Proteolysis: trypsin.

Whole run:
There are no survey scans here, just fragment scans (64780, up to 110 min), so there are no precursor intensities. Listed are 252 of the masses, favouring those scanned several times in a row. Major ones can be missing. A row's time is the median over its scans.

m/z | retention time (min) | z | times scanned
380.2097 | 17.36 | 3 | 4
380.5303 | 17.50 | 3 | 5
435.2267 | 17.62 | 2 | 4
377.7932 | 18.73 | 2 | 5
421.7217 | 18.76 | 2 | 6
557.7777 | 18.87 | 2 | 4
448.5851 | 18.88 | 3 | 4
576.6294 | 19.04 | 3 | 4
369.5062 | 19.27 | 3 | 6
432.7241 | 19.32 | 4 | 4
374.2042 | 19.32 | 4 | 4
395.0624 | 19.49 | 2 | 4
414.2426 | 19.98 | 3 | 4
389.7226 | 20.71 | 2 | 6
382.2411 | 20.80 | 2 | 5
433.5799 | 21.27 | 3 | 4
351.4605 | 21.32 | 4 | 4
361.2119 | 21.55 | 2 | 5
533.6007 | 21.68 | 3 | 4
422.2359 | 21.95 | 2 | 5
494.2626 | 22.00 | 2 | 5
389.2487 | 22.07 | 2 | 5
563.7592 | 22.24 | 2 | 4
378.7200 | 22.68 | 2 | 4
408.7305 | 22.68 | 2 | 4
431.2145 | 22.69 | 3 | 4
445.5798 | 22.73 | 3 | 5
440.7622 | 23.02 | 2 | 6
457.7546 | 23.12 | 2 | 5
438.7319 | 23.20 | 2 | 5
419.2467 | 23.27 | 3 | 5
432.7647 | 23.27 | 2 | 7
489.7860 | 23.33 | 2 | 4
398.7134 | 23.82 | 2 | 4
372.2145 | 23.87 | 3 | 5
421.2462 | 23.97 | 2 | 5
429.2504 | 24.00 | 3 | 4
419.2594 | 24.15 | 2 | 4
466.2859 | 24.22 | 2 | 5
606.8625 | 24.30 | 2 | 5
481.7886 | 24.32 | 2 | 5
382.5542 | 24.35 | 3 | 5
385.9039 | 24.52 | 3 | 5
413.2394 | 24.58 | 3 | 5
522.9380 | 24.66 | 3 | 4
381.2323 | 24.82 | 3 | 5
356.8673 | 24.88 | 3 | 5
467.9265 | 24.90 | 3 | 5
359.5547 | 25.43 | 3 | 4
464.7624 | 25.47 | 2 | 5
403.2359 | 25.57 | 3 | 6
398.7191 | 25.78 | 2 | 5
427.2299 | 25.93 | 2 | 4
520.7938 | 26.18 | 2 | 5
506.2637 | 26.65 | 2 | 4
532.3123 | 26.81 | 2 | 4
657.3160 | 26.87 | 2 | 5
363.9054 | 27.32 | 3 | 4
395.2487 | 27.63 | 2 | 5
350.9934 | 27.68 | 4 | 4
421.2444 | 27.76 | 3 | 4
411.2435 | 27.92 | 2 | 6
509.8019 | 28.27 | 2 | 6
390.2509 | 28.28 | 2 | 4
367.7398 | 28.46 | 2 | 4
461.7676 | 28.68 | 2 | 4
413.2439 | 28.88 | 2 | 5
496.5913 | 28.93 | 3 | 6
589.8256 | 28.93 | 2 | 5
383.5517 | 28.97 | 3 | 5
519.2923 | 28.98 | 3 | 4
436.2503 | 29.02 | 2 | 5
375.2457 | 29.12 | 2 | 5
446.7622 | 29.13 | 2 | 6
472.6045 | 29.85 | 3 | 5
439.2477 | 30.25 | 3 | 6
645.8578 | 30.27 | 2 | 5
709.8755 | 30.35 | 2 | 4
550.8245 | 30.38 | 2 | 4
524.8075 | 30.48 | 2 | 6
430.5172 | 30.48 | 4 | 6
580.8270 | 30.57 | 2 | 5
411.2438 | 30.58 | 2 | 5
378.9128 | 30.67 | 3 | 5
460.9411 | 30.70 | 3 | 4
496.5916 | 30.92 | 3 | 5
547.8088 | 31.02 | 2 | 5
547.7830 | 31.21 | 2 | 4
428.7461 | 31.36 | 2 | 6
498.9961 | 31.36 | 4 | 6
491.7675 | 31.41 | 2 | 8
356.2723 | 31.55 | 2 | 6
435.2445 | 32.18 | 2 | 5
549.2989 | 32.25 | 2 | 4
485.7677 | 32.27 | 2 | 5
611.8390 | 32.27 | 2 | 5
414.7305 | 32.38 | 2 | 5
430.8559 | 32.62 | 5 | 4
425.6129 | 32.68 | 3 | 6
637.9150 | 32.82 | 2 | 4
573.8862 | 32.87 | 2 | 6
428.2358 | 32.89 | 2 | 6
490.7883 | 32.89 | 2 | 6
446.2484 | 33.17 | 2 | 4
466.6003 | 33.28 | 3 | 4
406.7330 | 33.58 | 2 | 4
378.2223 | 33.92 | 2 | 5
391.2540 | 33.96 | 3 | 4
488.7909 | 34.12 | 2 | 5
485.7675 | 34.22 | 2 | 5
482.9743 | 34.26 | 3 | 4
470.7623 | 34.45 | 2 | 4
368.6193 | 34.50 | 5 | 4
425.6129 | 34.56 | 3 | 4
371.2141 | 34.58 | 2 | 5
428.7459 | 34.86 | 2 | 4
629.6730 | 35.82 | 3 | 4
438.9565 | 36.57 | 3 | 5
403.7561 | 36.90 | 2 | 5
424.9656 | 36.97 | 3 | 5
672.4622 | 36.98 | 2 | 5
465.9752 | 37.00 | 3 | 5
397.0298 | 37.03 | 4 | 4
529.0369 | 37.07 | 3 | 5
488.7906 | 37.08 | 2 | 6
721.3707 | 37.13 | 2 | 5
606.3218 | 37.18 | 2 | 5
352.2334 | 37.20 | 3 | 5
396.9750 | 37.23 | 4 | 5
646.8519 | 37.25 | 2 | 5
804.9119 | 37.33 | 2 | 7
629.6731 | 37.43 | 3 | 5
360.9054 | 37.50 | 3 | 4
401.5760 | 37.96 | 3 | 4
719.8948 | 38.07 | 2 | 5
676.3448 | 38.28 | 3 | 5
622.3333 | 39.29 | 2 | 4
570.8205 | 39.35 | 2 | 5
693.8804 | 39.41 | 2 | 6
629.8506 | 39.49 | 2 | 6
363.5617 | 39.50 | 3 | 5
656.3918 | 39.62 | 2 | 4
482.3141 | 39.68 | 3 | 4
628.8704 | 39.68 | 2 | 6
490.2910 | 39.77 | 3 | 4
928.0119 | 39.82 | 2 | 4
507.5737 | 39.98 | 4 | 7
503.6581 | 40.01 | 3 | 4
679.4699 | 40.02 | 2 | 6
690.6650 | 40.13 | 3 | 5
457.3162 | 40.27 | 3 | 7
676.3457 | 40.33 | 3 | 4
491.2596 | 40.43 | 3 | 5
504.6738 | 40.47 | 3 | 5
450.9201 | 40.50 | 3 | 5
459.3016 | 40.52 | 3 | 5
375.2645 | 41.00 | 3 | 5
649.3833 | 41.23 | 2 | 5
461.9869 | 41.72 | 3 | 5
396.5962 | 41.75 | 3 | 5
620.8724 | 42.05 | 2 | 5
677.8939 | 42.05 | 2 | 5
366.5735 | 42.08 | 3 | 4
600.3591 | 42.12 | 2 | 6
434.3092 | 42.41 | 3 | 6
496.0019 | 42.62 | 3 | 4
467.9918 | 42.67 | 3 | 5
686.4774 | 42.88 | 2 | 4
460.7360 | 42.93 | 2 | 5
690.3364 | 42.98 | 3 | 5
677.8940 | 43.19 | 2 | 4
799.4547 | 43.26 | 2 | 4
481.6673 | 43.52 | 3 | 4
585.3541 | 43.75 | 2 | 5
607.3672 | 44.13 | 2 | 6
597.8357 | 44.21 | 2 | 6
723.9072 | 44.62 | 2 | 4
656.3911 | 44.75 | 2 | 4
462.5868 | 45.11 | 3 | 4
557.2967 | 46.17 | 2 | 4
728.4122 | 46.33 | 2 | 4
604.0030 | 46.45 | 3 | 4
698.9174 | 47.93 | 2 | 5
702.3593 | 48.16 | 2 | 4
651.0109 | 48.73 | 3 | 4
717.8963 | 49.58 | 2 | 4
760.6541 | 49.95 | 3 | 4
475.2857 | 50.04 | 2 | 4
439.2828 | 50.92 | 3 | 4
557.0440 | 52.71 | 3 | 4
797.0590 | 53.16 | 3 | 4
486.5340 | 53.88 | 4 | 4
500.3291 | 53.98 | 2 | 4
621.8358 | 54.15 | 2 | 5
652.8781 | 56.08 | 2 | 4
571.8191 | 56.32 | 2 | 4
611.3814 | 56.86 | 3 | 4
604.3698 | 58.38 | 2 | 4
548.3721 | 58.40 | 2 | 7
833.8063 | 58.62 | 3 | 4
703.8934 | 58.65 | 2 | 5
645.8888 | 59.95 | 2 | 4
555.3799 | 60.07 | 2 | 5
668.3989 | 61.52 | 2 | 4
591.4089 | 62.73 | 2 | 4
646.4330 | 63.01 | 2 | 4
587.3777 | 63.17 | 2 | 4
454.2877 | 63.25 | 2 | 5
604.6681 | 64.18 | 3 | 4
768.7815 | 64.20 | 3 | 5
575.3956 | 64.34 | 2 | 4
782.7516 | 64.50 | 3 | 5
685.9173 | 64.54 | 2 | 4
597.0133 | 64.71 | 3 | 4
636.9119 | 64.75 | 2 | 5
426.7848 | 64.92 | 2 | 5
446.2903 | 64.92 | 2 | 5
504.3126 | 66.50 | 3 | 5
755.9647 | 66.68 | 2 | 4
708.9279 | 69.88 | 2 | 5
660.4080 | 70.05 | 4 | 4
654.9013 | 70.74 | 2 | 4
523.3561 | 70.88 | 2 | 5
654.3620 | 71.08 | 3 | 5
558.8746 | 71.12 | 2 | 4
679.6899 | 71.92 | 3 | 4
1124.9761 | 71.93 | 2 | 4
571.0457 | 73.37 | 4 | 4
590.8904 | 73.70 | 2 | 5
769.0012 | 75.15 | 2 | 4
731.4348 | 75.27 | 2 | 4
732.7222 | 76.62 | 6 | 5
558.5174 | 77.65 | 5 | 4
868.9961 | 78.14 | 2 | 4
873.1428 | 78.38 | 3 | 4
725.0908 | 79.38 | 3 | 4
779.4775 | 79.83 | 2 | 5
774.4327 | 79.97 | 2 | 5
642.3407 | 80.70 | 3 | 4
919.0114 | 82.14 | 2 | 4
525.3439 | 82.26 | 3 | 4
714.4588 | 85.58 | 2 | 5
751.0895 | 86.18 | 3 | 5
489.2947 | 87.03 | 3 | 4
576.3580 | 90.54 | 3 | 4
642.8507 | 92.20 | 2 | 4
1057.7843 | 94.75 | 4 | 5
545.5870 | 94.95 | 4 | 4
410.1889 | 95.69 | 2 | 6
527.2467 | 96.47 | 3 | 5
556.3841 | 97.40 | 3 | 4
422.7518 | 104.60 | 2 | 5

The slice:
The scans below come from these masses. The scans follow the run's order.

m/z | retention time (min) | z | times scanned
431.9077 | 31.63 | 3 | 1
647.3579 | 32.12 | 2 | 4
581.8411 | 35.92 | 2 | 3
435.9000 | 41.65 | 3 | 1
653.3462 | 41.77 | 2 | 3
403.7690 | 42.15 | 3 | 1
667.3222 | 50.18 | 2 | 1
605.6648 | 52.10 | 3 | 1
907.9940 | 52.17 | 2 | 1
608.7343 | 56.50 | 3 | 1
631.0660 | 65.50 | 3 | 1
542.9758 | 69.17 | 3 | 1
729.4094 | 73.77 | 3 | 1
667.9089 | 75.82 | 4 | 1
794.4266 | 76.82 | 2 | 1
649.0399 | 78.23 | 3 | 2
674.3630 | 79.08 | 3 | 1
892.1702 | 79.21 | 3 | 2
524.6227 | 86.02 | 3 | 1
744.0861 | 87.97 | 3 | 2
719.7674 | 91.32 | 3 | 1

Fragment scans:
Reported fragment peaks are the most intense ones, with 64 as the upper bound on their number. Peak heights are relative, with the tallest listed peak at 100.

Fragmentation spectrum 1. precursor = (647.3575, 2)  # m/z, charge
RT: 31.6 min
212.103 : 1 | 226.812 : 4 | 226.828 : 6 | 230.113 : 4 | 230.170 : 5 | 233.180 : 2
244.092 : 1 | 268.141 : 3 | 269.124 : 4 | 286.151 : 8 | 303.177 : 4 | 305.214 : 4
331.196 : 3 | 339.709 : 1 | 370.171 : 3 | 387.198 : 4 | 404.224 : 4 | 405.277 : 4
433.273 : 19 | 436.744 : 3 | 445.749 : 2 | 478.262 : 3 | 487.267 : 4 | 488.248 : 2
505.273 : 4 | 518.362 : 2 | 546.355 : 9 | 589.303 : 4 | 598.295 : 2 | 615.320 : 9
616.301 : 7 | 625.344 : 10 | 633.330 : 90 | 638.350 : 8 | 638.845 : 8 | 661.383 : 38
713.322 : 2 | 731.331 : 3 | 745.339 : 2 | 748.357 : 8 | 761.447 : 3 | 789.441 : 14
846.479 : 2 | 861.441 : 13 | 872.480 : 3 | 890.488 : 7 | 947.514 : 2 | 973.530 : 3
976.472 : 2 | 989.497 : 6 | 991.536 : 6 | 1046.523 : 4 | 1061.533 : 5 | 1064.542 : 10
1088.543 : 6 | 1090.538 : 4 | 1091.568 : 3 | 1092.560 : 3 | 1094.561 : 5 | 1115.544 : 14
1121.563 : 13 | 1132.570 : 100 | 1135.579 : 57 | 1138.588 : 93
Labelled peaks: {"303.177": "y2+ +QR", "404.224": "y3+ +T", "505.273": "y4+ +T", "633.330": "y5+ +Q", "748.357": "y6+ +D", "861.441": "y7+ +L", "433.273": "b1+ +[TMTpro]-Q", "546.355": "b2+ +L", "661.383": "b3+ +D", "789.441": "b4+ +Q", "890.488": "b5+ +T", "991.536": "b6+ +T", "286.151": "y2-NH3+", "387.198": "y3-NH3+", "487.267": "y4-H2O+", "488.248": "y4-NH3+", "615.320": "y5-H2O+", "616.301": "y5-NH3+", "731.331": "y6-NH3+", "872.480": "b5-H2O+", "973.530": "b6-H2O+", "405.277": "a1+", "518.362": "a2+", "761.447": "a4+", "638.350": "parent-H2O++", "638.845": "parent-NH3++", "212.103": "int. QT-H2O", "230.113": "int. QT", "244.092": "int. DQ", "305.214": "intact tag"}
Sequence: [TMTpro]-QLDQTTQR (99%)

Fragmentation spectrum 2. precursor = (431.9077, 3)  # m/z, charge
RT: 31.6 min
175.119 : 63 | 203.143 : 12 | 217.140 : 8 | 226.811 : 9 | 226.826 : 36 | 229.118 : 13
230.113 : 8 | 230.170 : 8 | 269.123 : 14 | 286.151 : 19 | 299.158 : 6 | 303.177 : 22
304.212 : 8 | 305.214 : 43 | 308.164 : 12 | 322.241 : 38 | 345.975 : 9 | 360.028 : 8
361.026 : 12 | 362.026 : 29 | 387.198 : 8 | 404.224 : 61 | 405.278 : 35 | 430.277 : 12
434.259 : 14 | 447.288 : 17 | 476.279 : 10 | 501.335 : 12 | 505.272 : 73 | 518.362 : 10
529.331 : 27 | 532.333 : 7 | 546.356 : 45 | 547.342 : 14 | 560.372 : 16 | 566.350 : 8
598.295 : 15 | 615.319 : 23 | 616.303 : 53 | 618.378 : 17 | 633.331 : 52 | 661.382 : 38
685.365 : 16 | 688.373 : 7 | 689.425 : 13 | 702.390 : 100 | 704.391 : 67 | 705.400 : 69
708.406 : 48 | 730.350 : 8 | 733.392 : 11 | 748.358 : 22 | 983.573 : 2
Same neutral mass as scan 1, at another charge and at about the same time. The peaks in common include that scan's b2+, b3+, y2+, y3+, y4+, y5+ and y6+.
Labelled peaks: {"175.119": "y1+ +R", "303.177": "y2+ +Q", "404.224": "y3+ +T", "505.272": "y4+ +T", "633.331": "y5+ +Q", "748.358": "y6+ +D", "546.356": "b2+ +[TMTpro]-QL", "661.382": "b3+ +D", "286.151": "y2-NH3+", "387.198": "y3-NH3+", "615.319": "y5-H2O+", "616.303": "y5-NH3+", "308.164": "y5-H2O++", "730.350": "y6-H2O+", "529.331": "b2-NH3+", "405.278": "a1+", "518.362": "a2+", "229.118": "int. LD", "230.113": "int. QT", "305.214": "intact tag"}
Sequence: [TMTpro]-QLDQTTQR (99%)

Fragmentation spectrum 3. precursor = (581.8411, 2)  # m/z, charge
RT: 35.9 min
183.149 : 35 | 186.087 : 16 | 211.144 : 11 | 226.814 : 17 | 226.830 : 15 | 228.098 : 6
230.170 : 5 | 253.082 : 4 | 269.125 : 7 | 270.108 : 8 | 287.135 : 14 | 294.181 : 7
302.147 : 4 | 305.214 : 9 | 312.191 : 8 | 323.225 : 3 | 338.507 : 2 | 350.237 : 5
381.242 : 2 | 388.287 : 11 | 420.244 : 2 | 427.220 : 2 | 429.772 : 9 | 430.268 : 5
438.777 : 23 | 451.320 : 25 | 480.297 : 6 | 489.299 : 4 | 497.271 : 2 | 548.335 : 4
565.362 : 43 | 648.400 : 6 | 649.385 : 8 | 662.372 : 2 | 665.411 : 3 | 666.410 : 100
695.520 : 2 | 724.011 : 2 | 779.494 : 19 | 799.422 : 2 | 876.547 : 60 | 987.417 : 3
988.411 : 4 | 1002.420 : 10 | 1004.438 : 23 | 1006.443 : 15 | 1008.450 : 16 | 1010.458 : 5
Labelled peaks: {"451.320": "y1+ +K[TMTpro]", "565.362": "y2+ +N", "666.410": "y3+ +T", "779.494": "y4+ +I", "876.547": "y5+ +P", "438.777": "y5++", "489.299": "y6++ +T", "186.087": "b2+ +NA", "287.135": "b3+ +T", "497.271": "b5+ +PI", "548.335": "y2-NH3+", "648.400": "y3-H2O+", "649.385": "y3-NH3+", "381.242": "y4-H2O++", "429.772": "y5-H2O++", "430.268": "y5-NH3++", "480.297": "y6-H2O++", "269.125": "b3-H2O+", "270.108": "b3-NH3+", "183.149": "int. PI-CO", "211.144": "int. PI", "294.181": "int. TPI-H2O", "312.191": "int. TPI", "305.214": "intact tag"}
Sequence: NATPITNK[TMTpro] (99%)

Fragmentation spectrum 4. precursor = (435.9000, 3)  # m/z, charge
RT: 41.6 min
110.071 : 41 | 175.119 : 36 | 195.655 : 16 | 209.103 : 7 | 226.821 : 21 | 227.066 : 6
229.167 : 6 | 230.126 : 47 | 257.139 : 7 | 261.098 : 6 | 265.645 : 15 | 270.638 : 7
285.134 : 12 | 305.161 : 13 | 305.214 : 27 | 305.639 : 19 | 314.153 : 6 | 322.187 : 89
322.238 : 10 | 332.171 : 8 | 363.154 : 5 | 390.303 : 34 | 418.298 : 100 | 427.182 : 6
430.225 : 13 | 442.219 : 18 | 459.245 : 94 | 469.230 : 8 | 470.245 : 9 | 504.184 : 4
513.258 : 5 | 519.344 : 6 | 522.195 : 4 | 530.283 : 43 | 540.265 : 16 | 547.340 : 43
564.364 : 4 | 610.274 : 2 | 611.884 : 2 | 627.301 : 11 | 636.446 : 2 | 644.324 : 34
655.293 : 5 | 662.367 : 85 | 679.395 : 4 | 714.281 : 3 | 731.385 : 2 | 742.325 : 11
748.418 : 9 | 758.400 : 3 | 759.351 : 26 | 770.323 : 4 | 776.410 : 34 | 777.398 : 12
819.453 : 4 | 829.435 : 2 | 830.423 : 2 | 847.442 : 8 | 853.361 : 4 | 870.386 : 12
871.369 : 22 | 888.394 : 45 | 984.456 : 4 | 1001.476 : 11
Labelled peaks: {"175.119": "y1+ +R", "322.187": "y2+ +F", "459.245": "y3+ +H", "230.126": "y3++", "530.283": "y4+ +A", "265.645": "y4++", "644.324": "y5+ +N", "759.351": "y6+ +D", "888.394": "y7+ +E", "418.298": "b1+ +[TMTpro]-I", "547.340": "b2+ +E", "662.367": "b3+ +D", "776.410": "b4+ +N", "847.442": "b5+ +A", "305.161": "y2-NH3+", "442.219": "y3-NH3+", "513.258": "y4-NH3+", "627.301": "y5-NH3+", "314.153": "y5-NH3++", "742.325": "y6-NH3+", "870.386": "y7-H2O+", "871.369": "y7-NH3+", "758.400": "b4-H2O+", "829.435": "b5-H2O+", "830.423": "b5-NH3+", "390.303": "a1+", "519.344": "a2+", "748.418": "a4+", "819.453": "a5+", "430.225": "parent-NH3+++", "209.103": "int. AH", "257.139": "int. HF-CO", "285.134": "int. HF", "110.071": "imm. H", "305.214": "intact tag"}
Sequence: [TMTpro]-IEDNAHFR (99%)

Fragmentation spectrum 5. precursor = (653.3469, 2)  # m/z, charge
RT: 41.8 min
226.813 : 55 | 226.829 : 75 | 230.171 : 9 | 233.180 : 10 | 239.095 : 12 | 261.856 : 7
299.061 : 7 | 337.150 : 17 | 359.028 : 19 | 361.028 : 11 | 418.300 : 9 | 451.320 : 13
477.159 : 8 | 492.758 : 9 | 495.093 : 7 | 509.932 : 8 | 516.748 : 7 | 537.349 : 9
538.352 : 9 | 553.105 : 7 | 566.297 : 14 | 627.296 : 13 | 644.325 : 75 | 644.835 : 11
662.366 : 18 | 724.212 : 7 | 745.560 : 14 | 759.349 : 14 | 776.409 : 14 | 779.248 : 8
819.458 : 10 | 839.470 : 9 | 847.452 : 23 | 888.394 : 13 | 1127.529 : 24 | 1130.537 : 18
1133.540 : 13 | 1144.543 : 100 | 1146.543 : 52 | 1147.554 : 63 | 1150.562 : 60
Same neutral mass as scan 4, at another charge and at about the same time. Shared peaks include that scan's b1+, b3+, b4+, b5+, y5+, y6+ and y7+.
Labelled peaks: {"644.325": "y5+", "759.349": "y6+ +D", "888.394": "y7+ +E", "418.300": "b1+ +[TMTpro]-I", "662.366": "b3+ +ED", "776.409": "b4+ +N", "847.452": "b5+ +A", "492.758": "b6++ +H", "566.297": "b7++ +F", "627.296": "y5-NH3+", "644.835": "parent-NH3++"}
Sequence: [TMTpro]-IEDNAHFR (99%)

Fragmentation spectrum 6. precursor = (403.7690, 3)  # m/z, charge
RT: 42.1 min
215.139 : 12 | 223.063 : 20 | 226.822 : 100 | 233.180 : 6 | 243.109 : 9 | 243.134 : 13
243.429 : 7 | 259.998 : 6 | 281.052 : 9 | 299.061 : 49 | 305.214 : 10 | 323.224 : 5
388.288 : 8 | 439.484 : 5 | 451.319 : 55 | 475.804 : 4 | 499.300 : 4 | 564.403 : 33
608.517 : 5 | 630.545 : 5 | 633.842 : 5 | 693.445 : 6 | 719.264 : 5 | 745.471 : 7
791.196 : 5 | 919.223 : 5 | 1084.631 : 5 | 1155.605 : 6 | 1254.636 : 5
Labelled peaks: -
Sequence: unassigned

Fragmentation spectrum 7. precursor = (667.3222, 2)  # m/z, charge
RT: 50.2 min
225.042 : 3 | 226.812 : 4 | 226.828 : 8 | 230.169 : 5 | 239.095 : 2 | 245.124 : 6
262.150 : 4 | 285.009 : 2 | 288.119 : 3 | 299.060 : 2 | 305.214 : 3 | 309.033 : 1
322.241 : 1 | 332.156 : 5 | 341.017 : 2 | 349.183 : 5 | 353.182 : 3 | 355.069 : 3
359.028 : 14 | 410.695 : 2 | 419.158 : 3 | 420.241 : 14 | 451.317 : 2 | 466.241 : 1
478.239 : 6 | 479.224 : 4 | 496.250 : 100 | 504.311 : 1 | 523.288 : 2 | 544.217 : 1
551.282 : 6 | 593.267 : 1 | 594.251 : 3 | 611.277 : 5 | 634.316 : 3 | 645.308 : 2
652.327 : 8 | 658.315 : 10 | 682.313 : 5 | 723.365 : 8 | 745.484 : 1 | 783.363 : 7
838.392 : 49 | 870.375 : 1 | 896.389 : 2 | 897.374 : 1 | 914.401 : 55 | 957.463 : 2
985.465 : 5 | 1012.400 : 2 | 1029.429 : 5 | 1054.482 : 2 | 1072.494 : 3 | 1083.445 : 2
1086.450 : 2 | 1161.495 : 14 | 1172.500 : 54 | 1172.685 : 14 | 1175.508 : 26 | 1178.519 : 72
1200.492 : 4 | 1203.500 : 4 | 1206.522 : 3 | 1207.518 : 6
Labelled peaks: {"262.150": "y2+ +SR", "349.183": "y3+ +S", "496.250": "y4+ +F", "611.277": "y5+ +D", "682.313": "y6+ +A", "783.363": "y7+ +T", "914.401": "y8+ +M", "420.241": "b1+ +[TMTpro]-D", "551.282": "b2+ +M", "652.327": "b3+ +T", "723.365": "b4+ +A", "838.392": "b5+ +D", "985.465": "b6+ +F", "1072.494": "b7+ +S", "245.124": "y2-NH3+", "332.156": "y3-NH3+", "478.239": "y4-H2O+", "479.224": "y4-NH3+", "593.267": "y5-H2O+", "594.251": "y5-NH3+", "896.389": "y8-H2O+", "897.374": "y8-NH3+", "634.316": "b3-H2O+", "1054.482": "b7-H2O+", "523.288": "a2+", "957.463": "a6+", "658.315": "parent-H2O++", "288.119": "int. TAD", "419.158": "int. MTAD", "305.214": "intact tag"}
Sequence: [TMTpro]-DMTADFSSR (99%)

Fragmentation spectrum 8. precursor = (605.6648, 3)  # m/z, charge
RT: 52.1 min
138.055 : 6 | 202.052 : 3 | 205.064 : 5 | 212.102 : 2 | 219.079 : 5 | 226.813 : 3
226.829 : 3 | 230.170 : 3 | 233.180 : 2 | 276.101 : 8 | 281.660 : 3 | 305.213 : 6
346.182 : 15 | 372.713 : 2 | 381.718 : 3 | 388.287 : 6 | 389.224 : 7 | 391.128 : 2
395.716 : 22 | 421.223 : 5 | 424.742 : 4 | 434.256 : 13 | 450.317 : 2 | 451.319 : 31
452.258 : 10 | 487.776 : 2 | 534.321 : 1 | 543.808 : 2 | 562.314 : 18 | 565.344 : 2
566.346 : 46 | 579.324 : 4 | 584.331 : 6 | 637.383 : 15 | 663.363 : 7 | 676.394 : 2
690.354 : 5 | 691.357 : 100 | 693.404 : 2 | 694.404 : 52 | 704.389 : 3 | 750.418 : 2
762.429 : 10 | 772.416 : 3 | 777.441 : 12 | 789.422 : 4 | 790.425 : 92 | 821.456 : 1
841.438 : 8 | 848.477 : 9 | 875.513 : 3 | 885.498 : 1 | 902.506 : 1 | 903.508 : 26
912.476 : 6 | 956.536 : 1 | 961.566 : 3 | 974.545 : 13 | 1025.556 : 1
Labelled peaks: {"451.319": "y1+ +K[TMTpro]", "566.346": "y2+ +D", "637.383": "y3+ +A", "694.404": "y4+ +G", "841.438": "y5+ +M[Oxidation]", "421.223": "y5++", "912.476": "y6+ +A", "1025.556": "y7+ +L", "434.256": "b1+ +[TMTpro]-E", "562.314": "b2+ +Q", "691.357": "b3+ +E", "790.425": "b4+ +V", "903.508": "b5+ +L", "974.545": "b6+ +A", "676.394": "y4-H2O+", "777.441": "y5-CH4SO+", "389.224": "y5-CH4SO++", "848.477": "y6-CH4SO+", "961.566": "y7-CH4SO+", "772.416": "b4-H2O+", "885.498": "b5-H2O+", "956.536": "b6-H2O+", "534.321": "a2+", "663.363": "a3+", "762.429": "a4+", "875.513": "a5+", "584.331": "parent-CH4SO+++", "205.064": "int. M[Oxidation]G", "219.079": "int. AM[Oxidation]", "276.101": "int. AM[Oxidation]G", "391.128": "int. M[Oxidation]GAD", "305.213": "intact tag"}
Sequence: [TMTpro]-EQEVLAM[Oxidation]GADK[TMTpro] (99%)

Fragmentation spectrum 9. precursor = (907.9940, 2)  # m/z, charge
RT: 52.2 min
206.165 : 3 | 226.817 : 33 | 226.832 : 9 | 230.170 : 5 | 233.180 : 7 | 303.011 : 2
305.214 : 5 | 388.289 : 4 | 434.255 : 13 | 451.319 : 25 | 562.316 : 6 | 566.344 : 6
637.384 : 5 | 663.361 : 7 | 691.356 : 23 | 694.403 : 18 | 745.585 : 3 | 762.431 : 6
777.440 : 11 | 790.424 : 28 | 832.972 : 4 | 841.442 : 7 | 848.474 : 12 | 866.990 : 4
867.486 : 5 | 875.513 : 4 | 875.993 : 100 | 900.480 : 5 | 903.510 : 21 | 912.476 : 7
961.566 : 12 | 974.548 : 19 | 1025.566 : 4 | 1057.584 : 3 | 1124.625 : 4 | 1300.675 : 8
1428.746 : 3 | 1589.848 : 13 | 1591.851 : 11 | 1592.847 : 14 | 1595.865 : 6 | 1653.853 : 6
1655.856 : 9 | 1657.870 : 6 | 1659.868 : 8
Same neutral mass as scan 8, at another charge and at about the same time. The peaks in common include that scan's b6+, y1+, y2+, y3+, y4+, y5+, y6+ and y7+.
Labelled peaks: {"451.319": "y1+ +K[TMTpro]", "566.344": "y2+ +D", "637.384": "y3+ +A", "694.403": "y4+ +G", "841.442": "y5+ +M[Oxidation]", "912.476": "y6+ +A", "1025.566": "y7+ +L", "1124.625": "y8+ +V", "434.255": "b1+ +[TMTpro]-E", "562.316": "b2+ +Q", "691.356": "b3+ +E", "790.424": "b4+ +V", "903.510": "b5+ +L", "974.548": "b6+ +A", "777.440": "y5-CH4SO+", "848.474": "y6-CH4SO+", "961.566": "y7-CH4SO+", "1057.584": "b7-CH4SO+", "1300.675": "b10-CH4SO+", "663.361": "a3+", "762.431": "a4+", "875.513": "a5+", "875.993": "parent-CH4SO++", "305.214": "intact tag"}
Sequence: [TMTpro]-EQEVLAM[Oxidation]GADK[TMTpro] (99%)

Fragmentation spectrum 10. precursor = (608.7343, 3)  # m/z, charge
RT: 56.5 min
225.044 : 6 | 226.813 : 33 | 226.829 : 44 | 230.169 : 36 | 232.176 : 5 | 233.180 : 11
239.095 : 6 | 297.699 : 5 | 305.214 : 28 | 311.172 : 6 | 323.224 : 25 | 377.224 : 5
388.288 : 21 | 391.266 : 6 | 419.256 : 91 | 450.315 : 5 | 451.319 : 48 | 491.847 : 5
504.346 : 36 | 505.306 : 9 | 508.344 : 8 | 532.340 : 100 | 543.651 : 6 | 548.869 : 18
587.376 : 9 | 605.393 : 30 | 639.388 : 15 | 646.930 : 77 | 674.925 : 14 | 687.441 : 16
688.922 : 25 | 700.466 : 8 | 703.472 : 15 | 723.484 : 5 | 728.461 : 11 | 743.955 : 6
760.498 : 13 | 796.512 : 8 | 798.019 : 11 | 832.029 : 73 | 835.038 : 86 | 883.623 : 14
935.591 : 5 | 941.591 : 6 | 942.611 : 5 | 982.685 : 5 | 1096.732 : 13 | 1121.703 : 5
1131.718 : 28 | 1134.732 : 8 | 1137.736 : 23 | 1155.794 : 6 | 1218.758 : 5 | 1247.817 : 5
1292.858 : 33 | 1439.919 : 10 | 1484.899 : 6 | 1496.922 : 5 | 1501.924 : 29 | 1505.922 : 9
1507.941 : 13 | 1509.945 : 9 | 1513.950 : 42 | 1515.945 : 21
Labelled peaks: {"451.319": "y1+ +K[TMTpro]", "883.623": "y2+ +K[TMTpro]", "982.685": "y3+ +V", "491.847": "y3++", "1096.732": "y4+ +N", "548.869": "y4++", "1292.858": "y6+ +PV", "646.930": "y6++", "703.472": "y7++ +I", "419.256": "b1+ +[TMTpro]-N", "532.340": "b2+ +I", "728.461": "b4+ +PV", "687.441": "b7++ +NVK[TMTpro]", "391.266": "a1+", "504.346": "a2+", "700.466": "a4+", "311.172": "int. PVN", "305.214": "intact tag"}
Sequence: [TMTpro]-NIPVNVK[TMTpro]K[TMTpro] (99%)

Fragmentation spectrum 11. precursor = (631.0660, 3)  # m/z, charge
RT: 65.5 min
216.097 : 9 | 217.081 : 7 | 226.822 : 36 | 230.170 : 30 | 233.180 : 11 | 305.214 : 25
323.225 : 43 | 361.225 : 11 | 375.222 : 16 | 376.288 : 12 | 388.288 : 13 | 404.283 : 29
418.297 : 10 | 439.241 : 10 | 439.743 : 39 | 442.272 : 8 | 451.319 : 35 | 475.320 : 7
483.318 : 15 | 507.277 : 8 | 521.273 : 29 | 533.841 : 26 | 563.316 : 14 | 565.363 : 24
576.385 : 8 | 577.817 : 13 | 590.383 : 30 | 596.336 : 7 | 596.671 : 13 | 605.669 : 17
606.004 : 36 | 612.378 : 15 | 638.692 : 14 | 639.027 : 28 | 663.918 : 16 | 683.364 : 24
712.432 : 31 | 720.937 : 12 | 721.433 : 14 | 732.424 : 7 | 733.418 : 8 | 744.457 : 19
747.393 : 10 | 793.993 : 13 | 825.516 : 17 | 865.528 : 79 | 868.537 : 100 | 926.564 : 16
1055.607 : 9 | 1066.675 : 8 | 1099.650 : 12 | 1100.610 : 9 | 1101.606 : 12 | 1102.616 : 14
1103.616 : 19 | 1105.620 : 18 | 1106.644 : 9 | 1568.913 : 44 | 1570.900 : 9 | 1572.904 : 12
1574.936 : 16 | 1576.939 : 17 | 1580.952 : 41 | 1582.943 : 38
Labelled peaks: {"451.319": "y1+ +K[TMTpro]", "565.363": "y2+ +N", "712.432": "y3+ +F", "825.516": "y4+ +L", "926.564": "y5+ +T", "1055.607": "y6+ +E", "744.457": "y7++ +K[TMTpro]", "404.283": "b1+ +[TMTpro]-V", "483.318": "b3++ +K[TMTpro]E", "1066.675": "b4+ +T", "533.841": "b4++", "590.383": "b5++ +L", "663.918": "b6++ +F", "720.937": "b7++ +N", "376.288": "a1+", "305.214": "intact tag", "721.433": "b7++ isotope"}
Sequence: [TMTpro]-VK[TMTpro]ETLFNK[TMTpro] (99%)

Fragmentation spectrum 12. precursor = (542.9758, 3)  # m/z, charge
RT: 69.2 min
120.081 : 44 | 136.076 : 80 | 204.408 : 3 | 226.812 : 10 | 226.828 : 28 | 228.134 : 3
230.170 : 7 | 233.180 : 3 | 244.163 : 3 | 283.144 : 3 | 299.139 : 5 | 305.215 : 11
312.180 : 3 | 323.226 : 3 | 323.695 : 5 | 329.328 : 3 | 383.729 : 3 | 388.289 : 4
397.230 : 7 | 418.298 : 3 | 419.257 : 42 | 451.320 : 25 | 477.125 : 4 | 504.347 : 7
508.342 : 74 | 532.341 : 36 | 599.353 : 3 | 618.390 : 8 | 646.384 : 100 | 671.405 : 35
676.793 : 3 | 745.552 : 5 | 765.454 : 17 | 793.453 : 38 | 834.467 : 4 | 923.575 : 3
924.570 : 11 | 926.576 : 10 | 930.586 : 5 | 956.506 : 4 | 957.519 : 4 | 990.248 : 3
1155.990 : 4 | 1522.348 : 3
Labelled peaks: {"451.320": "y1+ +K[TMTpro]", "508.342": "y2+ +G", "671.405": "y3+ +Y", "834.467": "y4+ +Y", "419.257": "b1+ +[TMTpro]-N", "532.341": "b2+ +L", "646.384": "b3+ +N", "793.453": "b4+ +F", "504.347": "a2+", "618.390": "a3+", "765.454": "a4+", "228.134": "int. LN", "120.081": "imm. F", "136.076": "imm. Y", "305.215": "intact tag"}
Sequence: [TMTpro]-NLNFYYGK[TMTpro] (99%)

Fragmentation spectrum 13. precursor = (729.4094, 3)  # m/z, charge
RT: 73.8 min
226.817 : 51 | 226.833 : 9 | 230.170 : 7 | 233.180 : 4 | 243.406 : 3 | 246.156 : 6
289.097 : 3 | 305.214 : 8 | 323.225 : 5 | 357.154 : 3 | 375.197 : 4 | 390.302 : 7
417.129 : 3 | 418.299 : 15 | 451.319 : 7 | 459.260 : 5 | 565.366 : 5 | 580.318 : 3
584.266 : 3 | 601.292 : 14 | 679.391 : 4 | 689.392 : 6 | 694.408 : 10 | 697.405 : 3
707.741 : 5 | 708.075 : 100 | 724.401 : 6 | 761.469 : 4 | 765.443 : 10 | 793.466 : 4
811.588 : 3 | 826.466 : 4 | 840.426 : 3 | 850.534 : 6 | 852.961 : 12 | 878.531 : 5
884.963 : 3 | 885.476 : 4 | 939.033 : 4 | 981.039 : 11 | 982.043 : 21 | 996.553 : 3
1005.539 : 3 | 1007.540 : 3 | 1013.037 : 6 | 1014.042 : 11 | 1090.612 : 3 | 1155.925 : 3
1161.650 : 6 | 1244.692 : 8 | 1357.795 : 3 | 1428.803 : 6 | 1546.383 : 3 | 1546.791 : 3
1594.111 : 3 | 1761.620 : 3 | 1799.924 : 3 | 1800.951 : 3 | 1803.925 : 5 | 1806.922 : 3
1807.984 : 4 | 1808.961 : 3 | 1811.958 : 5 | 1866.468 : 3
Labelled peaks: {"246.156": "y2+ +AR", "375.197": "y3+ +E", "601.292": "y5+ +PE", "1090.612": "y7+ +GK[TMTpro]", "1161.650": "y8+ +A", "884.963": "y13++", "418.299": "b1+ +[TMTpro]-I", "565.366": "b2+ +F", "694.408": "b3+ +E", "765.443": "b4+ +A", "878.531": "b5+ +I", "793.466": "b9++", "584.266": "y5-NH3+", "1244.692": "y9-CH4SO+", "1428.803": "y11-CH4SO+", "852.961": "y13-CH4SO++", "390.302": "a1+", "850.534": "a5+", "708.075": "parent-CH4SO+++", "305.214": "intact tag"}
Sequence: [TMTpro]-IFEAIM[Oxidation]AGK[TMTpro]PEEAR (99%)

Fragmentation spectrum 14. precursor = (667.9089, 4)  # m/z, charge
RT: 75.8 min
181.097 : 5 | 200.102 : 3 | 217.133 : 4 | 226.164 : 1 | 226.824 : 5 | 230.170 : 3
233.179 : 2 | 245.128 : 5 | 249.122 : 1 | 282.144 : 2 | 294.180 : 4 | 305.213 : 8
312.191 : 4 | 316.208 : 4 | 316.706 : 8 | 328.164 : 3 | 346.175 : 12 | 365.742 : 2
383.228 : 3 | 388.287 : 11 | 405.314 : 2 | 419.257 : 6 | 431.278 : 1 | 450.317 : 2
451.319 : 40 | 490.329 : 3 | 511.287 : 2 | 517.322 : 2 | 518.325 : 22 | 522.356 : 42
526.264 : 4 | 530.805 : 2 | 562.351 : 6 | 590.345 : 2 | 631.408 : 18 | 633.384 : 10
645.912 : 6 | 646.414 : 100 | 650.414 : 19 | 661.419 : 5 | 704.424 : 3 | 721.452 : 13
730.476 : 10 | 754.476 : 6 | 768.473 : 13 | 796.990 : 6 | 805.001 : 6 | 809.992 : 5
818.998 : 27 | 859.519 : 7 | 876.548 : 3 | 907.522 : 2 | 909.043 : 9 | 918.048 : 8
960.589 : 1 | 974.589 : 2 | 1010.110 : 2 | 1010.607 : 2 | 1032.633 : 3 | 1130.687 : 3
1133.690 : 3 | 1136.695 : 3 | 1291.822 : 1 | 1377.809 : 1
Labelled peaks: {"451.319": "y1+ +K[TMTpro]", "226.164": "y1++", "522.356": "y2+ +A", "650.414": "y3+ +Q", "721.452": "y4+ +A", "1032.633": "y7+ +PTL", "1133.690": "y8+ +T", "1377.809": "y10+ +PF", "419.257": "b1+ +[TMTpro]-N", "518.325": "b2+ +V", "631.408": "b3+ +L", "730.476": "b4+ +V", "859.519": "b5+ +E", "1291.822": "b6+ +K[TMTpro]", "646.414": "b6++", "768.473": "b8++ +PF", "818.998": "b9++ +T", "918.048": "b11++ +PT", "974.589": "b12++ +L", "1010.110": "b13++ +A", "633.384": "y3-NH3+", "704.424": "y4-NH3+", "1010.607": "y13-H2O++", "809.992": "b9-H2O++", "909.043": "b11-H2O++", "490.329": "a2+", "200.102": "int. AQ", "217.133": "int. PF-CO", "245.128": "int. PF", "249.122": "int. FT", "294.180": "int. PTL-H2O", "312.191": "int. PTL", "328.164": "int. PFT-H2O", "346.175": "int. PFT", "383.228": "int. PTLA", "511.287": "int. PTLAQ", "562.351": "int. EK[TMTpro]", "661.419": "int. VEK[TMTpro]", "305.213": "intact tag"}
Sequence: [TMTpro]-NVLVEK[TMTpro]PFTPTLAQAK[TMTpro] (99%)

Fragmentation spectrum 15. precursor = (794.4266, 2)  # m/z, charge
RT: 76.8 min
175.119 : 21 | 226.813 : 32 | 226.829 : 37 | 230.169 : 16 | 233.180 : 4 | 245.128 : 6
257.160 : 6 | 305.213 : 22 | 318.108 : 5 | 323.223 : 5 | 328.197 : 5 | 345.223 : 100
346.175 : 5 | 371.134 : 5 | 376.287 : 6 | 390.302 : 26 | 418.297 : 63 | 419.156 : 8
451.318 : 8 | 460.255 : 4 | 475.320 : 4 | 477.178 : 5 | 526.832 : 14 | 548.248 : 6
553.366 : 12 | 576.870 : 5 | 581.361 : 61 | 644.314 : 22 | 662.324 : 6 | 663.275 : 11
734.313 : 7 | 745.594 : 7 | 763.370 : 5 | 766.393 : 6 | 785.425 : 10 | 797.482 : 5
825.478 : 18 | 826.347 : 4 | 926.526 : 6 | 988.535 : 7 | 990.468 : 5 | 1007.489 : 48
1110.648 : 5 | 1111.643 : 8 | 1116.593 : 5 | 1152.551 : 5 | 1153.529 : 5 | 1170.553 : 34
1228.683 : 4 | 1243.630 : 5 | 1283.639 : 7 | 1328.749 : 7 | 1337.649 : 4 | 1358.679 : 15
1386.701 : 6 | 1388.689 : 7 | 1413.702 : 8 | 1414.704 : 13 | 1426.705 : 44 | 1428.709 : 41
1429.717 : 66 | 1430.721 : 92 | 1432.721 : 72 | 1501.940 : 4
Labelled peaks: {"175.119": "y1+ +R", "345.223": "y3+ +AV", "460.255": "y4+ +D", "662.324": "y5+ +W[Oxidation]", "763.370": "y6+ +T", "1007.489": "y8+ +PF", "1170.553": "y9+ +Y", "418.297": "b1+ +[TMTpro]-L", "581.361": "b2+ +Y", "825.478": "b4+ +PF", "926.526": "b5+ +T", "1243.630": "b7+ +W[Oxidation]D", "257.160": "y2-NH3+", "328.197": "y3-NH3+", "644.314": "y5-H2O+", "990.468": "y8-NH3+", "1152.551": "y9-H2O+", "1153.529": "y9-NH3+", "390.302": "a1+", "553.366": "a2+", "797.482": "a4+", "785.425": "parent-H2O++", "245.128": "int. PF", "318.108": "int. W[Oxidation]D", "346.175": "int. PFT", "419.156": "int. TW[Oxidation]D", "548.248": "int. PFTW[Oxidation]", "663.275": "int. PFTW[Oxidation]D", "734.313": "int. PFTW[Oxidation]DA", "305.213": "intact tag"}
Sequence: [TMTpro]-LYPFTW[Oxidation]DAVR (90%)

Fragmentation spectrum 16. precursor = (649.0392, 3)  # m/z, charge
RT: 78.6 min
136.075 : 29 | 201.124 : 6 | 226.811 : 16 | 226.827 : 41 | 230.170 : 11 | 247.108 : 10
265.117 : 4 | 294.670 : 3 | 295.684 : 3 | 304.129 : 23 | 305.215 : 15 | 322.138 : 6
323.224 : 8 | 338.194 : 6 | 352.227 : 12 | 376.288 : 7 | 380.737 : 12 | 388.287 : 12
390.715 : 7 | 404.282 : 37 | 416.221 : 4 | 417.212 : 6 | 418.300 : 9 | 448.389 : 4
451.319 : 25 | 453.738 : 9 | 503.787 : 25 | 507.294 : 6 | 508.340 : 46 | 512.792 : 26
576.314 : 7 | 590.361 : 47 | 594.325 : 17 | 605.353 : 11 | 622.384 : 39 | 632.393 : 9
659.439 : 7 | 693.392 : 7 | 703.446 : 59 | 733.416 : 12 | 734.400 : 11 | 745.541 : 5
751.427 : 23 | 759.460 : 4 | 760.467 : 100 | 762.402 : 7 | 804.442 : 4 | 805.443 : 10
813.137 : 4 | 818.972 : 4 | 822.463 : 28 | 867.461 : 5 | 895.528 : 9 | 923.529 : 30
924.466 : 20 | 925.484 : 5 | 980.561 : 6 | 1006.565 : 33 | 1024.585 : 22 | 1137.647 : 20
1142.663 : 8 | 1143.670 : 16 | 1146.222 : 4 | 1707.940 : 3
Labelled peaks: {"451.319": "y1+ +K[TMTpro]", "508.340": "y2+ +G", "622.384": "y3+ +N", "751.427": "y4+ +E", "822.463": "y5+ +A", "404.282": "b1+ +[TMTpro]-V", "590.361": "b2+ +W", "703.446": "b3+ +L", "760.467": "b4+ +G", "923.529": "b5+ +Y", "1024.585": "b6+ +T", "605.353": "y3-NH3+", "733.416": "y4-H2O+", "734.400": "y4-NH3+", "805.443": "y5-NH3+", "1006.565": "b6-H2O+", "376.288": "a1+", "201.124": "int. TV", "247.108": "int. YT-H2O", "265.117": "int. YT", "304.129": "int. GYT-H2O", "322.138": "int. GYT", "136.075": "imm. Y", "305.215": "intact tag"}
Sequence: [TMTpro]-VWLGYTVAENGK[TMTpro] (99%)

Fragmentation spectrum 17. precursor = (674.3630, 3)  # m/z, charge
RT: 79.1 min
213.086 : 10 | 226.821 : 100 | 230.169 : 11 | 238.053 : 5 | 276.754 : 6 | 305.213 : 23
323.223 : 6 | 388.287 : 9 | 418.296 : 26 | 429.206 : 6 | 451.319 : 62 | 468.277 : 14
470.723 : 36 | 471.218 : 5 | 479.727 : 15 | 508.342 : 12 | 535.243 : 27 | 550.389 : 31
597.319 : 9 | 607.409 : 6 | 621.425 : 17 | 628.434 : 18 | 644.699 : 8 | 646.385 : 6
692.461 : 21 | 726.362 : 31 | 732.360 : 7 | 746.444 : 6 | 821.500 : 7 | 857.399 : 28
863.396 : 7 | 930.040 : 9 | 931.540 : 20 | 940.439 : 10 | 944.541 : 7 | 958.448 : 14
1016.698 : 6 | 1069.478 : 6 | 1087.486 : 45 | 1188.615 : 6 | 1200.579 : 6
Labelled peaks: {"451.319": "y1+ +K[TMTpro]", "550.389": "y2+ +V", "621.425": "y3+ +A", "692.461": "y4+ +A", "821.500": "y5+ +E", "468.277": "b1+ +[TMTpro]-Y", "597.319": "b2+ +E", "726.362": "b3+ +E", "857.399": "b4+ +M", "958.448": "b5+ +T", "1087.486": "b6+ +E", "1200.579": "b7+ +L", "940.439": "b5-H2O+", "1069.478": "b6-H2O+", "305.213": "intact tag"}
Sequence: [TMTpro]-YEEMTELEAAVK[TMTpro] (99%)

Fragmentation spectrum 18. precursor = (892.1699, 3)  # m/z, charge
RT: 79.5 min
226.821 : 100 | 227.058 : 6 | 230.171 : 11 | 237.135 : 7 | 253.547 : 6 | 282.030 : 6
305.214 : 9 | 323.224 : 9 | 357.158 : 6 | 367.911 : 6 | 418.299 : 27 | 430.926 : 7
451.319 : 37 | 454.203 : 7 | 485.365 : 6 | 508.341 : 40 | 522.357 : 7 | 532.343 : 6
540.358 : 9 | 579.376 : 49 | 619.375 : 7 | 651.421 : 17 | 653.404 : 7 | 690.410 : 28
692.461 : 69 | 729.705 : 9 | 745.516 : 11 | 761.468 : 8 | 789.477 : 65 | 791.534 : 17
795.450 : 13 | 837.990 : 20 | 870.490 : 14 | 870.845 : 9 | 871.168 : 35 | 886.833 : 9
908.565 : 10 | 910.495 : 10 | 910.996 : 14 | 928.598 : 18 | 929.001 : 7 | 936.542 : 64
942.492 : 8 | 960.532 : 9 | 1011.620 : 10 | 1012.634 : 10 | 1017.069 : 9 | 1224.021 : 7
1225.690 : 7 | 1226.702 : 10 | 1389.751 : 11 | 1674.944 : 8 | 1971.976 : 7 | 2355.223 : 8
Labelled peaks: {"451.319": "y1+ +K[TMTpro]", "508.341": "y2+ +G", "579.376": "y3+ +A", "692.461": "y4+ +I", "791.534": "y5+ +V", "928.598": "y6+ +H", "418.299": "b1+ +[TMTpro]-L", "532.343": "b2+ +N", "619.375": "b3+ +S", "690.410": "b4+ +A", "789.477": "b5+ +V", "936.542": "b6+ +F", "1389.751": "b12+", "942.492": "b16++", "237.135": "int. HV", "454.203": "int. PGGQGG", "305.214": "intact tag"}
Sequence: [TMTpro]-LNSAVFPGGQGGPLM[Oxidation]HVIAGK[TMTpro] (99%)

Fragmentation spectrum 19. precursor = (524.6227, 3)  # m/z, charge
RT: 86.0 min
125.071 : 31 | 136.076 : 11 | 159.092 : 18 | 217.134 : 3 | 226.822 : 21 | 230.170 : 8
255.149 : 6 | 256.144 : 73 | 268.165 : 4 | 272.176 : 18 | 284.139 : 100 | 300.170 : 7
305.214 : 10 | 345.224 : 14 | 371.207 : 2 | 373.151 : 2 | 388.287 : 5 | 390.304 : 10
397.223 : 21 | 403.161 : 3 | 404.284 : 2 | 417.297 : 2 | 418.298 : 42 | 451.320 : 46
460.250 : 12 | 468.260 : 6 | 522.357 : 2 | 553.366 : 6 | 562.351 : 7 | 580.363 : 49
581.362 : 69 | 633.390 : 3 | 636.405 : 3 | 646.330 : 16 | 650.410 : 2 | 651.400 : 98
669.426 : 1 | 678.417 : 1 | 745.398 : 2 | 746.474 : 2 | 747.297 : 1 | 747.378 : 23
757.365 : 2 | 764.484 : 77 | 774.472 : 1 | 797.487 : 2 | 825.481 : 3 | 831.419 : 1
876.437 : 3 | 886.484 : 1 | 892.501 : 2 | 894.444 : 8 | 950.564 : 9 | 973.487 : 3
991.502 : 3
Against scan 15, this peptide measures about 15.99 Da lighter. The peaks in common include scan 15's b1+, b2+, b4+, y3+ and y4+. Shifted by that mass: scan 15's y5+ to 646.330, y6+ to 747.378, y8+ to 991.502.
Labelled peaks: {"345.224": "y3+ +AVR", "460.250": "y4+ +D", "646.330": "y5+ +W", "747.378": "y6+ +T", "894.444": "y7+ +F", "991.502": "y8+ +P", "418.298": "b1+ +[TMTpro]-L", "581.362": "b2+ +Y", "678.417": "b3+ +P", "825.481": "b4+ +F", "876.437": "y7-H2O+", "973.487": "y8-H2O+", "390.304": "a1+", "553.366": "a2+", "797.487": "a4+", "373.151": "int. WDA", "403.161": "int. TWD", "136.076": "imm. Y", "159.092": "imm. W", "305.214": "intact tag"}
Sequence: [TMTpro]-LYPFTWDAVR (99%)

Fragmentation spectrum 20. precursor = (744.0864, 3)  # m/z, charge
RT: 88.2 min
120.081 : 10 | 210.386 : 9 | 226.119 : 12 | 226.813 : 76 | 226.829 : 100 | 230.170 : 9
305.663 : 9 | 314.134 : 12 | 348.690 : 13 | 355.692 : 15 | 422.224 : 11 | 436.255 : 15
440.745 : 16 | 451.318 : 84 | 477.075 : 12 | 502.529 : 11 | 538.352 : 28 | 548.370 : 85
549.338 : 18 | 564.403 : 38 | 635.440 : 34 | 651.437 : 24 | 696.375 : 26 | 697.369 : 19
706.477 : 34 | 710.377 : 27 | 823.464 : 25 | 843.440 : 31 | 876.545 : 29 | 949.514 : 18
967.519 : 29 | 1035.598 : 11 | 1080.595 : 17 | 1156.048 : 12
Labelled peaks: {"451.318": "y1+ +K[TMTpro]", "538.352": "y2+ +S", "651.437": "y3+ +L", "876.545": "y5+ +PQ", "436.255": "b1+ +[TMTpro]-M", "549.338": "b2+ +L", "696.375": "b3+ +M[Oxidation]", "843.440": "b4+ +F", "120.081": "imm. F"}
Sequence: [TMTpro]-MLM[Oxidation]FPVSDLPQLSK[TMTpro] (99%)

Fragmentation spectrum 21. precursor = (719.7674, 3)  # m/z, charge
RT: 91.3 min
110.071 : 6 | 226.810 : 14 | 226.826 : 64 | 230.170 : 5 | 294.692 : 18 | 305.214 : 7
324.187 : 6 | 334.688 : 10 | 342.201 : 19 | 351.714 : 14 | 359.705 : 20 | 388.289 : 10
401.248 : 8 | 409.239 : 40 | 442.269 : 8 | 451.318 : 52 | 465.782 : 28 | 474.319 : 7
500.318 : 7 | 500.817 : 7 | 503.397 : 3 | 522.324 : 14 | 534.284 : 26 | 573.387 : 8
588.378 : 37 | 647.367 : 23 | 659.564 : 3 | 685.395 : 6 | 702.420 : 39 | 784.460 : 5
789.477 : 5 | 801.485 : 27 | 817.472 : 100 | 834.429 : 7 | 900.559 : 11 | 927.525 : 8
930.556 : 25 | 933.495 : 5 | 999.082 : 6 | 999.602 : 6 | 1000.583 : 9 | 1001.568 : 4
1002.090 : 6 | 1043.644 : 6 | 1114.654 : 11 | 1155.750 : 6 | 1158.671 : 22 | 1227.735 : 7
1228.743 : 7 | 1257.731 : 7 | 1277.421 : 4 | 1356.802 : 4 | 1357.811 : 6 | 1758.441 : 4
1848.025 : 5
Labelled peaks: {"451.318": "y1+ +K[TMTpro]", "588.378": "y2+ +H", "294.692": "y2++", "702.420": "y3+ +N", "351.714": "y3++", "801.485": "y4+ +V", "401.248": "y4++", "900.559": "y5+ +V", "500.318": "y6++ +V", "1114.654": "y7+ +D", "1227.735": "y8+ +L", "534.284": "b2+ +[TMTpro]-ND", "647.367": "b3+ +I", "817.472": "b5+ +AV", "930.556": "b6+ +L", "1043.644": "b7+ +L", "1158.671": "b8+ +D", "1257.731": "b9+ +V", "1356.802": "b10+ +V", "685.395": "y3-NH3+", "784.460": "y4-NH3+", "442.269": "y5-NH3++", "789.477": "a5+", "342.201": "int. LLD", "110.071": "imm. H", "305.214": "intact tag", "500.817": "y6++ isotope", "1228.743": "y8+ isotope", "1357.811": "b10+ isotope"}
Sequence: [TMTpro]-NDIAVLLDVVVNHK[TMTpro] (99%)

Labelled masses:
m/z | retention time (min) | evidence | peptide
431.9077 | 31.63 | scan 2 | [TMTpro]-QLDQTTQR
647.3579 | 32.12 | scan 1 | [TMTpro]-QLDQTTQR
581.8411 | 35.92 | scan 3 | NATPITNK[TMTpro]
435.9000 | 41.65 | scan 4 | [TMTpro]-IEDNAHFR
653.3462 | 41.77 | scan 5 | [TMTpro]-IEDNAHFR
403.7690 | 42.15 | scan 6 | not assigned
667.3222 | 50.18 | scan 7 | [TMTpro]-DMTADFSSR
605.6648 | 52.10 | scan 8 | [TMTpro]-EQEVLAM[Oxidation]GADK[TMTpro]
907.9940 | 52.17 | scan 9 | [TMTpro]-EQEVLAM[Oxidation]GADK[TMTpro]
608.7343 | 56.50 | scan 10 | [TMTpro]-NIPVNVK[TMTpro]K[TMTpro]
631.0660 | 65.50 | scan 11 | [TMTpro]-VK[TMTpro]ETLFNK[TMTpro]
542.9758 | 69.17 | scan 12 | [TMTpro]-NLNFYYGK[TMTpro]
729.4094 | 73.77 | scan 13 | [TMTpro]-IFEAIM[Oxidation]AGK[TMTpro]PEEAR
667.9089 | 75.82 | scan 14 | [TMTpro]-NVLVEK[TMTpro]PFTPTLAQAK[TMTpro]
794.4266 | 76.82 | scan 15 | [TMTpro]-LYPFTW[Oxidation]DAVR
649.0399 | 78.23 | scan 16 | [TMTpro]-VWLGYTVAENGK[TMTpro]
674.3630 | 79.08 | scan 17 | [TMTpro]-YEEMTELEAAVK[TMTpro]
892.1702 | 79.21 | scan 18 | [TMTpro]-LNSAVFPGGQGGPLM[Oxidation]HVIAGK[TMTpro]
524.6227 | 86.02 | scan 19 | [TMTpro]-LYPFTWDAVR
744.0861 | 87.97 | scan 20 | [TMTpro]-MLM[Oxidation]FPVSDLPQLSK[TMTpro]
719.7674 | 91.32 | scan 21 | [TMTpro]-NDIAVLLDVVVNHK[TMTpro]